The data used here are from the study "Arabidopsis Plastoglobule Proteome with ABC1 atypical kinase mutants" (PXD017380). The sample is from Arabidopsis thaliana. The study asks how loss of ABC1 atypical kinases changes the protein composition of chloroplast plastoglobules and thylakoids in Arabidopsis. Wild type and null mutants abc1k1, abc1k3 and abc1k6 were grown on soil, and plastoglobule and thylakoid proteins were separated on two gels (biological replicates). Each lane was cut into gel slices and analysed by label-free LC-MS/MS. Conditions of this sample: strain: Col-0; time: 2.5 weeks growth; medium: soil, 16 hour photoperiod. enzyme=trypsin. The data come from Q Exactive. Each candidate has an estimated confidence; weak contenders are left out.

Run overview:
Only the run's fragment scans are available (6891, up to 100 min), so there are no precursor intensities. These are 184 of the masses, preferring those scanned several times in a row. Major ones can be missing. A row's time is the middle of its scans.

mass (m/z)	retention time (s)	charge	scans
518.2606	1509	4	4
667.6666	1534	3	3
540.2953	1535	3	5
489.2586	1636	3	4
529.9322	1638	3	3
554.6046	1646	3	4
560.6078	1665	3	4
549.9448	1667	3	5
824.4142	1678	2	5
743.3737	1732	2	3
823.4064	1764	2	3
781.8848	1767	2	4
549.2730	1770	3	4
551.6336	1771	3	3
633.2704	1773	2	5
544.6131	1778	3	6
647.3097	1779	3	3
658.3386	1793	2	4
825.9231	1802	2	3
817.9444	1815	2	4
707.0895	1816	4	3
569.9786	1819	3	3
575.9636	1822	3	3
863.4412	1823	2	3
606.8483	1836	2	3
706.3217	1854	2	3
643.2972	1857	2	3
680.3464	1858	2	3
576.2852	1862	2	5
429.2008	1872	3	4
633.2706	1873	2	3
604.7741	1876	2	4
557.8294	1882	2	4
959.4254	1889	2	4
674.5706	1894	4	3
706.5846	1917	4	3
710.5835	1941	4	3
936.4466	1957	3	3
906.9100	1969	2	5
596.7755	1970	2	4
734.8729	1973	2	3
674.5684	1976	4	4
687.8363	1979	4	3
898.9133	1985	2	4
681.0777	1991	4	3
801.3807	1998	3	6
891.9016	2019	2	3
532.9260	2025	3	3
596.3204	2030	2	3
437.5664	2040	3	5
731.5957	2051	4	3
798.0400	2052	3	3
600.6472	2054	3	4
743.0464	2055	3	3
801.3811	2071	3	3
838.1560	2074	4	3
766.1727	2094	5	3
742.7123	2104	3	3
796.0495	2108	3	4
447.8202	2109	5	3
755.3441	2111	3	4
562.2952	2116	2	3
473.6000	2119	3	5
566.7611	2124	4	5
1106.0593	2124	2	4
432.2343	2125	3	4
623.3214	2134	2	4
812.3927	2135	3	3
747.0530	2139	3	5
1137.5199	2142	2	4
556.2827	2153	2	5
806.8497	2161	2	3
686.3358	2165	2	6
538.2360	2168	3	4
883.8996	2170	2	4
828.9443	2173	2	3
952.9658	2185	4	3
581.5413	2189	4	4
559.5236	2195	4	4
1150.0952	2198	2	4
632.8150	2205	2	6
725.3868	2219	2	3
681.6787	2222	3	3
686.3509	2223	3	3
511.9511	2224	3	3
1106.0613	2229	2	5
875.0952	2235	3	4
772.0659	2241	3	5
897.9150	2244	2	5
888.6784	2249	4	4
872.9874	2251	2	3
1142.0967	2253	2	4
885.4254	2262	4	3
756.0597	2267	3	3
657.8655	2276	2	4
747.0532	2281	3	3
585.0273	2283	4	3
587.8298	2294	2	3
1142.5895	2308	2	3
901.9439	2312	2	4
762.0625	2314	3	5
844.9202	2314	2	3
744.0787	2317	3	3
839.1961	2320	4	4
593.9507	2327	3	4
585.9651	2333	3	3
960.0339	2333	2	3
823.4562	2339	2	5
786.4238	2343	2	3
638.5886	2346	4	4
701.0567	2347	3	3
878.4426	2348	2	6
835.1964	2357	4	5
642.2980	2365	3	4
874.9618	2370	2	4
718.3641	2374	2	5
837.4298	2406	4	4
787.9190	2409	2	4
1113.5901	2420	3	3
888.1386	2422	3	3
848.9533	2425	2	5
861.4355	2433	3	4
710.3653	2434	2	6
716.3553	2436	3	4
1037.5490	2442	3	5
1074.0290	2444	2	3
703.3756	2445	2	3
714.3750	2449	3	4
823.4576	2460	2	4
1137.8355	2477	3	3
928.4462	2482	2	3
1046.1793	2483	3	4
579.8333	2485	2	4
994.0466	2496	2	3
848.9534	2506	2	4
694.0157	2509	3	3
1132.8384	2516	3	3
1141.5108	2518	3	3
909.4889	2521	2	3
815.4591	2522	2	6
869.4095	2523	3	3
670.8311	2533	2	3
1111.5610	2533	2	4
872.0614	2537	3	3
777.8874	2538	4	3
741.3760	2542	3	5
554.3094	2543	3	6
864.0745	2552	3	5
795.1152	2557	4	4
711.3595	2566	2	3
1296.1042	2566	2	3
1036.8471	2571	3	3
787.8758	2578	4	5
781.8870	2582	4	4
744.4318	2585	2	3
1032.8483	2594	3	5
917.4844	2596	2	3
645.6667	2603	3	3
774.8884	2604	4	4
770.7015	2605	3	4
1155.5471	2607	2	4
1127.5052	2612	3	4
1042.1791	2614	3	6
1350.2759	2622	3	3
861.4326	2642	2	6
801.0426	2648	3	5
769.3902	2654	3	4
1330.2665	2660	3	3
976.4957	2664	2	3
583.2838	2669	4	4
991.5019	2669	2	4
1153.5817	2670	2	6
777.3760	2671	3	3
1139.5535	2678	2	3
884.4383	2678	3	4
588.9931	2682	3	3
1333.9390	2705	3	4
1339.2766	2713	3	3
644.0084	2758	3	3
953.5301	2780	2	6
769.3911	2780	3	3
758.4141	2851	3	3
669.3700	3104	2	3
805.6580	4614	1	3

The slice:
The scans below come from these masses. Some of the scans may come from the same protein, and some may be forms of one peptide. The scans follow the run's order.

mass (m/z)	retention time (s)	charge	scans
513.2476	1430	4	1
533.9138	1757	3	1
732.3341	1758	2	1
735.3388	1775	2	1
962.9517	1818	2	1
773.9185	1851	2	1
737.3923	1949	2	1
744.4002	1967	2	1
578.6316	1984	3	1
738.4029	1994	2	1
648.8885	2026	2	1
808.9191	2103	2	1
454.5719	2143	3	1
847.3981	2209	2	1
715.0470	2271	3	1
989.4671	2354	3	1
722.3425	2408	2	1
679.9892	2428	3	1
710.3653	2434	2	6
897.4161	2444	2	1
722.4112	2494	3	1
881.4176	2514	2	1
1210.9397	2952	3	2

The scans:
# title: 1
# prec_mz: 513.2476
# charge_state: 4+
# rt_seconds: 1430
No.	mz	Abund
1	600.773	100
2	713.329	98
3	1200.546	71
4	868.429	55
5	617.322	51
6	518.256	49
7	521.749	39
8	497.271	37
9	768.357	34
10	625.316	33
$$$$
Possible peptides:
- VM(+15.99)IHQPQTGC(+71.04)GGHVEDVR (30%)
- VMIH(+15.99)QPQTGC(+71.04)GGHVEDVR (10%)
The fragments leave the site open.
From: ATP-dependent Clp protease proteolytic subunit 6, chloroplastic (CLPP6, Q9SAA2), if the peptide is right
Marked peaks for the leading candidate: 518.256 -> y4 | 617.322 -> y5 | 868.429 -> y8 | 521.749 -> y9^2+ | 1200.546 -> y11 | 600.773 -> y11^2+ | 713.329 -> y13^2+ | 625.316 -> b5 | 768.357 -> y14-18^2+

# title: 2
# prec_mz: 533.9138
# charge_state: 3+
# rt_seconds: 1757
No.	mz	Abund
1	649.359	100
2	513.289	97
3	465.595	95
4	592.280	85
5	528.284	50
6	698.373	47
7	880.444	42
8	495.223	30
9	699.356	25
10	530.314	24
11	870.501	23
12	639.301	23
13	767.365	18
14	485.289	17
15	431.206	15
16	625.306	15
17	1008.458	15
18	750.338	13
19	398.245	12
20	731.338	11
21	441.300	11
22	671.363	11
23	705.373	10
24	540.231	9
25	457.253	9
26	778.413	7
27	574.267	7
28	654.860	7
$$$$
Possible peptides: no peptide assigned

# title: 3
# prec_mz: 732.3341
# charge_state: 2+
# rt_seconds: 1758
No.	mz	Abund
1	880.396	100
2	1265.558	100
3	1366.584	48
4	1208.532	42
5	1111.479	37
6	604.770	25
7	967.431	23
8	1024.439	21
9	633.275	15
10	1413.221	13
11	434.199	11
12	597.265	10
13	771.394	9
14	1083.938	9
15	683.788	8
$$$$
Possible peptides:
- PTGPSGSPWYGSDR (99%)
From: a variant or close relative of Chlorophyll a-b binding protein 2, chloroplastic (LHCB1.1, P0CJ48)
Marked peaks: 434.199 -> y4 | 597.265 -> y5 | 880.396 -> y7 | 967.431 -> y8 | 1024.439 -> y9 | 1111.479 -> y10 | 1208.532 -> y11 | 604.770 -> y11^2+ | 1265.558 -> y12 | 633.275 -> y12^2+ | 1366.584 -> y13

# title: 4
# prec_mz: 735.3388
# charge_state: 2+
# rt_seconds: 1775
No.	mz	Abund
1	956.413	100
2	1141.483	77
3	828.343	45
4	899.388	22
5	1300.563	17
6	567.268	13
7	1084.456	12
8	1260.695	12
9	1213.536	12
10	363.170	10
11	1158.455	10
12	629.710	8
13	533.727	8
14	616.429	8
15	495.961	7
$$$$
Possible peptides:
- GISAGQGASC(+71.04)GFGMR (40%)
From: Large ribosomal subunit protein uL15c (RPL15, P25873), if the peptide is right
Marked peaks: 567.268 -> y5 | 828.343 -> y7 | 899.388 -> y8 | 956.413 -> y9 | 1084.456 -> y10 | 1141.483 -> y11 | 533.727 -> y10-18^2+

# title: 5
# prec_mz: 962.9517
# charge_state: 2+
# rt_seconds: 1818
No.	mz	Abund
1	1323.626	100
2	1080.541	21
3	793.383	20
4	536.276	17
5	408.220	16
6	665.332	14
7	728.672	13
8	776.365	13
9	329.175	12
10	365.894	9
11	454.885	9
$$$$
Possible peptides:
- AIGSGSEGADSSLQEQFNK (90%)
From: Proteasome subunit alpha type-5-B (PAE2, Q42134) (or a close relative)
Marked peaks: 408.220 -> y3 | 536.276 -> y4 | 665.332 -> y5 | 793.383 -> y6 | 1080.541 -> y9 | 1323.626 -> y12 | 329.175 -> b4 | 776.365 -> y6-17

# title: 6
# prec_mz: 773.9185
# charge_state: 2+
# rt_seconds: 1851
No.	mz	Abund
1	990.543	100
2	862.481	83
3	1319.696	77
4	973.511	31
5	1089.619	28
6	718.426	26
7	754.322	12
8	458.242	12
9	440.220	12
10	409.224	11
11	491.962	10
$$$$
Possible peptides:
- VQETVQGSPLVYAR (90%)
From: Probable plastid-lipid-associated protein 13, chloroplastic (PAP13, Q8S9M1)
Marked peaks: 409.224 -> y3 | 718.426 -> y6 | 862.481 -> y8 | 990.543 -> y9 | 1089.619 -> y10 | 1319.696 -> y12 | 973.511 -> y9-17 | 440.220 -> b4-18

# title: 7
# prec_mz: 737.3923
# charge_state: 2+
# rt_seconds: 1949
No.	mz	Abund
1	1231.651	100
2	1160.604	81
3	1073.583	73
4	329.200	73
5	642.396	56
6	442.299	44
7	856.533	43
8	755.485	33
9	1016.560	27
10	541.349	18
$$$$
Possible peptides:
- LEASGC(+57.02)TLTVLPGR (99%)
From: Large ribosomal subunit protein uL15c (RPL15, P25873)
Marked peaks: 329.200 -> y3 | 541.349 -> y5 | 642.396 -> y6 | 755.485 -> y7 | 856.533 -> y8 | 1016.560 -> y9 | 1073.583 -> y10 | 1160.604 -> y11 | 1231.651 -> y12

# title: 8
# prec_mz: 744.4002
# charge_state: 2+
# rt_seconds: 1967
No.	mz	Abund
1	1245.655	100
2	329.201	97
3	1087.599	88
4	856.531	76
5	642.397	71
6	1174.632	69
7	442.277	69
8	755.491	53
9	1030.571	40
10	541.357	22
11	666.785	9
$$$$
Compared with scan 7, the neutral mass is about 14.02 Da heavier. Shared peaks include scan 7's y3, y5, y6, y7 and y8. Shifted by that mass: that scan's y9 to 1030.571, y10 to 1087.599, y11 to 1174.632, y12 to 1245.655.
Possible peptides:
- LEASGC(+71.04)TLTVLPGR (90%)
From: Large ribosomal subunit protein uL15c (RPL15, P25873)
Marked peaks: 329.201 -> y3 | 442.277 -> y4 | 541.357 -> y5 | 642.397 -> y6 | 755.491 -> y7 | 856.531 -> y8 | 1030.571 -> y9 | 1087.599 -> y10 | 1174.632 -> y11 | 1245.655 -> y12

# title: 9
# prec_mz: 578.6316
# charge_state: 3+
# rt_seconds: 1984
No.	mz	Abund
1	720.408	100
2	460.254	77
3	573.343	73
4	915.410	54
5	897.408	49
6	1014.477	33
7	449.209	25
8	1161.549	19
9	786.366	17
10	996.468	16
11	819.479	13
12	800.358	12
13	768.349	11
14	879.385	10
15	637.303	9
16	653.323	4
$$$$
Possible peptides:
- EKINGEDEVFIGDIR (90%)
From: Uncharacterized protein At2g37660, chloroplastic (At2g37660, O80934)
Marked peaks: 460.254 -> y4 | 573.343 -> y5 | 720.408 -> y6 | 819.479 -> y7 | 786.366 -> b7 | 915.410 -> b8 | 1014.477 -> b9 | 1161.549 -> b10 | 653.323 -> b6-18 | 897.408 -> b8-18 | 996.468 -> b9-18

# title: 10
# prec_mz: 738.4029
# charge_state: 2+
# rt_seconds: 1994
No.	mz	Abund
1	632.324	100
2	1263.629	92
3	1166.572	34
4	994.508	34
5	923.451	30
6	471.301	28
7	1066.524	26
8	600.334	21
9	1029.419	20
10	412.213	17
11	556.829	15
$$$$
Possible peptides:
- LVPTAAAM(+15.99)FSPNLK (90%)
From: hypothetical protein (At1g03030, A0A654EBB4)
Marked peaks: 471.301 -> y4 | 923.451 -> y8 | 994.508 -> y9 | 1166.572 -> y11 | 1263.629 -> y12 | 632.324 -> y12^2+

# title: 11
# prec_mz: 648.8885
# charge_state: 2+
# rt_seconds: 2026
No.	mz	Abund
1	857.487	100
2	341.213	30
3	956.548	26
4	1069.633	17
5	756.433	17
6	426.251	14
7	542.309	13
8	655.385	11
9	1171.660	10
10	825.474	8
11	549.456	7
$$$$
Possible peptides:
- INLVTTLQAPAR (99%)
From: Large ribosomal subunit protein uL10c (RPL10, Q9FY50)
Marked peaks: 542.309 -> y5 | 655.385 -> y6 | 756.433 -> y7 | 857.487 -> y8 | 956.548 -> y9 | 1069.633 -> y10 | 341.213 -> b3

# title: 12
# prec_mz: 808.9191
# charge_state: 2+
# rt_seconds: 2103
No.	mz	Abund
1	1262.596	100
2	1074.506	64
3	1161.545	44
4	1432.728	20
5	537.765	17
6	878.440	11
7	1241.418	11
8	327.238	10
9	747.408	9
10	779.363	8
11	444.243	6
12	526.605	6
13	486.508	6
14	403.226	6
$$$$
Possible peptides:
- AIGITSPDDFGVAEPK (90%)
From: Protein CHLORORESPIRATORY REDUCTION 6, chloroplastic (CRR6, O82258)
Marked peaks: 444.243 -> y4 | 747.408 -> y7 | 537.765 -> y10^2+ | 1161.545 -> y11 | 1262.596 -> y12 | 1074.506 -> b11

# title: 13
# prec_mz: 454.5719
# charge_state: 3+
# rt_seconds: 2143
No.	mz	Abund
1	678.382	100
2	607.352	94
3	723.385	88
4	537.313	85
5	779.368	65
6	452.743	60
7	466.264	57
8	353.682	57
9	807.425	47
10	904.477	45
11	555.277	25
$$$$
Possible peptides:
- GLATDPEAFAELK (90%)
From: Chlorophyll a-b binding protein 2, chloroplastic (LHCB1.1, P0CJ48) (or a close relative)
Marked peaks: 678.382 -> y6 | 807.425 -> y7 | 904.477 -> y8 | 452.743 -> y8^2+ | 555.277 -> b6

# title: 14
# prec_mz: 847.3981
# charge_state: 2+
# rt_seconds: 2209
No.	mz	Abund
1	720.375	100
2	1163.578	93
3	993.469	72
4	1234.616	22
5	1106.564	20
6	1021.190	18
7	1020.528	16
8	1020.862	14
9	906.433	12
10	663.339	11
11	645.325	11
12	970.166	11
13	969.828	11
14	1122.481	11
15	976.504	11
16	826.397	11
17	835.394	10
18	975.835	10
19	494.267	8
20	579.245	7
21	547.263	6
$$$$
Possible peptides:
- GWDTAGLSADPETFAR (99%)
From: Chlorophyll a-b binding protein 2, chloroplastic (LHCB1.1, P0CJ48) (or a close relative)
Marked peaks: 494.267 -> y4 | 720.375 -> y6 | 835.394 -> y7 | 906.433 -> y8 | 993.469 -> y9 | 1106.564 -> y10 | 1163.578 -> y11 | 1234.616 -> y12

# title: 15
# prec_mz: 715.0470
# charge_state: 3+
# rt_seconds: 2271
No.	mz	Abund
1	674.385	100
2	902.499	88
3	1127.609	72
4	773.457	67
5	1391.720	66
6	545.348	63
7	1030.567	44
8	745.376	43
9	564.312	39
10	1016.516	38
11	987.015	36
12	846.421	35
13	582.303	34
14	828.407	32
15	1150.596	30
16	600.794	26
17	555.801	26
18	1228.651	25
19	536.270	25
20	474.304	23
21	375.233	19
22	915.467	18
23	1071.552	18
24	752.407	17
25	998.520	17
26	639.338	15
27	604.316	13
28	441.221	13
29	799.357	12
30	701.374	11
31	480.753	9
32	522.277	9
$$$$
Possible peptides:
- VAPAYHLYTPQEVEAVISR (99%)
From: Proteasome subunit alpha type-5-B (PAE2, Q42134)
Marked peaks: 375.233 -> y3 | 474.304 -> y4 | 545.348 -> y5 | 674.385 -> y6 | 773.457 -> y7 | 902.499 -> y8 | 1030.567 -> y9 | 1127.609 -> y10 | 564.312 -> y10^2+ | 1228.651 -> y11 | 1391.720 -> y12 | 987.015 -> y17^2+ | 639.338 -> b6 | 752.407 -> b7 | 915.467 -> b8 | 1016.516 -> b9 | 555.801 -> y10-17^2+ | 998.520 -> b9-18 | 582.303 -> internal PAYHL

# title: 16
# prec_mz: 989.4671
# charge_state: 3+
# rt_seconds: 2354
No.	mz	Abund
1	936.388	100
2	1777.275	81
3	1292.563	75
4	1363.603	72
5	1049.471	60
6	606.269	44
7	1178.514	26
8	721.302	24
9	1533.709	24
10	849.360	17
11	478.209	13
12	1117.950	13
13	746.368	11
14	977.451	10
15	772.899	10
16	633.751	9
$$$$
Possible peptides:
- WQNKPIEFFNEGLANELSQDGAC(+57.02)E(+14.02)R (35%)
- WQNKPIEFFNEGLANELSQDGAC(+57.02)ER(+14.02) (5%)
The fragments leave the site open.
From: Protein POST-ILLUMINATION CHLOROPHYLL FLUORESCENCE INCREASE, chloroplastic (PIFI, Q9LVZ5), if the peptide is right
Marked peaks for the leading candidate: 478.209 -> y3 | 606.269 -> y5 | 721.302 -> y6 | 849.360 -> y7 | 936.388 -> y8 | 1049.471 -> y9 | 1178.514 -> y10 | 1292.563 -> y11 | 1363.603 -> y12 | 1533.709 -> y14

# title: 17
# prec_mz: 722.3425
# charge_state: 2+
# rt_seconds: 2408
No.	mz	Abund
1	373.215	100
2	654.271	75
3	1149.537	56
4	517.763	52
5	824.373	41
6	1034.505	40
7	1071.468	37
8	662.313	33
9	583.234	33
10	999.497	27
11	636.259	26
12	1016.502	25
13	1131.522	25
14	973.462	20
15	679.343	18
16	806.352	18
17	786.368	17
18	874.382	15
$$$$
Possible peptides:
- FFDPLGLAADPEK with an aluminium ion in place of three protons (+23.958 Da); the site is not settled (90%)
From: Chlorophyll a-b binding protein CP29.1, chloroplastic (LHCB4.1, Q07473)
Marked peaks: 373.215 -> y3 | 583.234 -> y5 | 654.271 -> y6 | 824.373 -> y8 | 1034.505 -> y10 | 517.763 -> y10^2+ | 1149.537 -> y11 | 1071.468 -> b10 | 636.259 -> y6-18 | 806.352 -> y8-18 | 1016.502 -> y10-18 | 1131.522 -> y11-18

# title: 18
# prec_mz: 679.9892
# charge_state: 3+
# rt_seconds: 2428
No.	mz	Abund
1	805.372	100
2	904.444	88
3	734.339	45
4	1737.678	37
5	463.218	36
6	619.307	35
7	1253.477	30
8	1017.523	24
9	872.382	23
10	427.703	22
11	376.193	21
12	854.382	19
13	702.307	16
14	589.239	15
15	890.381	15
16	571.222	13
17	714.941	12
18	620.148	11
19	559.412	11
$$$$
Possible peptides:
- QMAEEITSMLVADGVSNDK (99%)
From: F9L1.8 protein (FNRL, Q9XI55)
Marked peaks: 463.218 -> y4 | 619.307 -> y6 | 734.339 -> y7 | 805.372 -> y8 | 904.444 -> y9 | 1017.523 -> y10 | 589.239 -> b5 | 702.307 -> b6 | 890.381 -> b8 | 571.222 -> b5-18 | 872.382 -> b8-18

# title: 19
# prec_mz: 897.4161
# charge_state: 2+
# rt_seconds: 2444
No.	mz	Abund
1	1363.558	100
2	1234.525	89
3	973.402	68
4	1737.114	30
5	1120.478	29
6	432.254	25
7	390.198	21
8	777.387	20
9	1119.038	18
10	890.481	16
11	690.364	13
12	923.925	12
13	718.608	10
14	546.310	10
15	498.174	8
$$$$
Possible peptides:
- LGFIENFSW(+31.99)YDAGSR (35%)
From: Photosystem I chlorophyll a/b-binding protein 6, chloroplastic (LHCA6, Q8LCQ4), if the peptide is right
Marked peaks: 973.402 -> y8 | 1120.478 -> y9 | 1234.525 -> y10 | 1363.558 -> y11

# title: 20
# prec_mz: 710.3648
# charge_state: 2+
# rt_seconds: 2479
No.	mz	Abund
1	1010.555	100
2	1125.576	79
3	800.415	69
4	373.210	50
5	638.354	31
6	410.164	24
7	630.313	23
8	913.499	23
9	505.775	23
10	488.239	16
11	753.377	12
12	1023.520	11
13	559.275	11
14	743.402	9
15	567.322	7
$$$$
Relative to scan 17, this peptide measures about 23.96 Da lighter. Recurring here: that scan's y3. Moved by the same mass, divided by the ion's charge: scan 17's y5 to 559.275, y6 to 630.313, y8 to 800.415, y10 to 1010.555, y10^2+ to 505.775.
Possible peptides:
- FFDPLGLAADPEK (99%)
From: Chlorophyll a-b binding protein CP29.1, chloroplastic (LHCB4.1, Q07473)
Marked peaks: 373.210 -> y3 | 488.239 -> y4 | 559.275 -> y5 | 630.313 -> y6 | 743.402 -> y7 | 800.415 -> y8 | 913.499 -> y9 | 1010.555 -> y10 | 505.775 -> y10^2+ | 1125.576 -> y11 | 410.164 -> b3

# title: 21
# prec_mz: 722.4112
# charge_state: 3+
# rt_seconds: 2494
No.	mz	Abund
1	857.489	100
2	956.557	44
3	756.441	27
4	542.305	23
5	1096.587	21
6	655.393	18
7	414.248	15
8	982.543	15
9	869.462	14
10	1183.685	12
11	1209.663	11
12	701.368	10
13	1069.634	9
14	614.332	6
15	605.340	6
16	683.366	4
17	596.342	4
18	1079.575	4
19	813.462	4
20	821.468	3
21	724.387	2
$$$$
Compared with scan 11, the neutral mass is about 868.45 Da heavier. Shared peaks include that scan's y5, y6, y7, y8, y9 and y10. Moved by the same mass: scan 11's b3 to 1209.663 (b12 here).
Possible peptides:
- MLGALQSPAINLVTTLQAPAR (99%)
From: Large ribosomal subunit protein uL10c (RPL10, Q9FY50)
Marked peaks: 414.248 -> y4 | 542.305 -> y5 | 655.393 -> y6 | 756.441 -> y7 | 857.489 -> y8 | 956.557 -> y9 | 1069.634 -> y10 | 1183.685 -> y11 | 614.332 -> b6 | 701.368 -> b7 | 869.462 -> b9 | 982.543 -> b10 | 1096.587 -> b11 | 1209.663 -> b12

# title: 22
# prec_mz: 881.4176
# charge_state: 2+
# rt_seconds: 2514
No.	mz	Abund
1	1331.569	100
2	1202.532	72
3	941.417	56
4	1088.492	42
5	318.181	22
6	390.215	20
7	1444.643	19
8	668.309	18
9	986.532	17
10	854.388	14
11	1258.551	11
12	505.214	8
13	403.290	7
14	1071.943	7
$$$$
Possible peptides:
- LGFIENFSWYDAGSR (99%)
From: Photosystem I chlorophyll a/b-binding protein 6, chloroplastic (LHCA6, Q8LCQ4)
Marked peaks: 390.215 -> y4 | 668.309 -> y6 | 854.388 -> y7 | 941.417 -> y8 | 1088.492 -> y9 | 1202.532 -> y10 | 1331.569 -> y11 | 1444.643 -> y12 | 318.181 -> b3

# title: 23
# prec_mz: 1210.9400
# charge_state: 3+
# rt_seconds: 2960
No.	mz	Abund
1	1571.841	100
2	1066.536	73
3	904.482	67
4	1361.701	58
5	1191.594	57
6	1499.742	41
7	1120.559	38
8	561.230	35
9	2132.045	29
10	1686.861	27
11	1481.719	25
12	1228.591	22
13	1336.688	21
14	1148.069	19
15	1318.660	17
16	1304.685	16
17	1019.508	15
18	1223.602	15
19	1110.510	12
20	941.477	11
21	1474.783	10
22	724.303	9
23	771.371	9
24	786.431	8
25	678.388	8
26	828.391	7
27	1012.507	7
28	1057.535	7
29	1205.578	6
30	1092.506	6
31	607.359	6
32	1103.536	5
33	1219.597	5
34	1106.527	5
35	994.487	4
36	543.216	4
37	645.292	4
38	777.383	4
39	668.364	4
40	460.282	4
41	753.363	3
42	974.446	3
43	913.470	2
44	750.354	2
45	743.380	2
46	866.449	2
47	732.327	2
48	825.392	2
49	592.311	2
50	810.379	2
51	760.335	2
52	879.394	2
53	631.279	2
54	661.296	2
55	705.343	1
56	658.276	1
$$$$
Possible peptides:
- VAGNGPLGEAEDLLYPGGSFDPLGLATDPEAFAELK (90%)
From: Chlorophyll a-b binding protein 2, chloroplastic (LHCB1.1, P0CJ48) (or a close relative)
Marked peaks: 460.282 -> y4 | 678.388 -> y6 | 904.482 -> y8 | 1019.508 -> y9 | 1120.559 -> y10 | 1191.594 -> y11 | 1304.685 -> y12 | 1361.701 -> y13 | 1474.783 -> y14 | 1571.841 -> y15 | 786.431 -> y15^2+ | 1686.861 -> y16 | 2132.045 -> y21 | 1066.536 -> y21^2+ | 1148.069 -> y22^2+ | 1318.660 -> y25^2+ | 866.449 -> b10 | 1110.510 -> b12 | 1223.602 -> b13 | 1336.688 -> b14 | 1499.742 -> b15 | 1103.536 -> y10-17 | 1057.535 -> y21-18^2+ | 592.311 -> b7-17 | 777.383 -> b9-18 | 1092.506 -> b12-18 | 1205.578 -> b13-18 | 1481.719 -> b15-18 | 561.230 -> internal PGGSFD | 645.292 -> internal PEAFAE

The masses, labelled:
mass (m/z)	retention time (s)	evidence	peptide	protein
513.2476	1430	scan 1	VM(+15.99)IHQPQTGC(+71.04)GGHVEDVR (only a guess)	CLPP6, if the peptide is right
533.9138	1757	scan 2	unassigned	-
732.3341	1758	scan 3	PTGPSGSPWYGSDR	a variant or close relative of LHCB1.1
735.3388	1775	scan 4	GISAGQGASC(+71.04)GFGMR (only a guess)	RPL15, if the peptide is right
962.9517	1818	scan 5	AIGSGSEGADSSLQEQFNK	PAE2 (or a close relative)
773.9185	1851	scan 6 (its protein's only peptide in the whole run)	VQETVQGSPLVYAR	PAP13 (rests on one peptide)
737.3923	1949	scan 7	LEASGC(+57.02)TLTVLPGR	RPL15
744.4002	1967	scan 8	LEASGC(+71.04)TLTVLPGR	RPL15
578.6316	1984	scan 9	EKINGEDEVFIGDIR	At2g37660
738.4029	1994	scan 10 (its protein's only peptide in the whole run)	LVPTAAAM(+15.99)FSPNLK	hypothetical protein (A0A654EBB4) (rests on one peptide)
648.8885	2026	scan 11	INLVTTLQAPAR	RPL10
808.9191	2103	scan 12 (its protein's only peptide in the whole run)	AIGITSPDDFGVAEPK	CRR6 (rests on one peptide)
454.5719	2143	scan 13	GLATDPEAFAELK	LHCB1.1 (or a close relative)
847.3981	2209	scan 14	GWDTAGLSADPETFAR	LHCB1.1 (or a close relative)
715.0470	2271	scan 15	VAPAYHLYTPQEVEAVISR	PAE2
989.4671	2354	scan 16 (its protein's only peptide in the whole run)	WQNKPIEFFNEGLANELSQDGAC(+57.02)E(+14.02)R (only a guess)	PIFI, if the peptide is right (rests on one peptide)
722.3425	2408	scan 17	FFDPLGLAADPEK plus an aluminium ion in place of three protons (+23.958 Da), site not determined	LHCB4.1
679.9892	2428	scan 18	QMAEEITSMLVADGVSNDK	FNRL
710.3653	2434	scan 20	FFDPLGLAADPEK	LHCB4.1
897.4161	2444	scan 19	LGFIENFSW(+31.99)YDAGSR (only a guess)	LHCA6, if the peptide is right
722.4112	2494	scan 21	MLGALQSPAINLVTTLQAPAR	RPL10
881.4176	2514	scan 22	LGFIENFSWYDAGSR	LHCA6
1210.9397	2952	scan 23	VAGNGPLGEAEDLLYPGGSFDPLGLATDPEAFAELK	LHCB1.1 (or a close relative)

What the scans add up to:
- Scans 3, 13, 14 and 23: 4 peptides of Chlorophyll a-b binding protein 2, chloroplastic (LHCB1.1, P0CJ48) or of its close relatives.
- Scans 5 and 15: 2 peptides of Proteasome subunit alpha type-5-B (PAE2, Q42134). These scans cover residues 167-185 and 218-236 of its 237 residues. 1 of the peptides could also come from a close relative.
- Scans 11 and 21: 2 peptides of Large ribosomal subunit protein uL10c (RPL10, Q9FY50). These scans cover residues 181-201 of its 220 residues.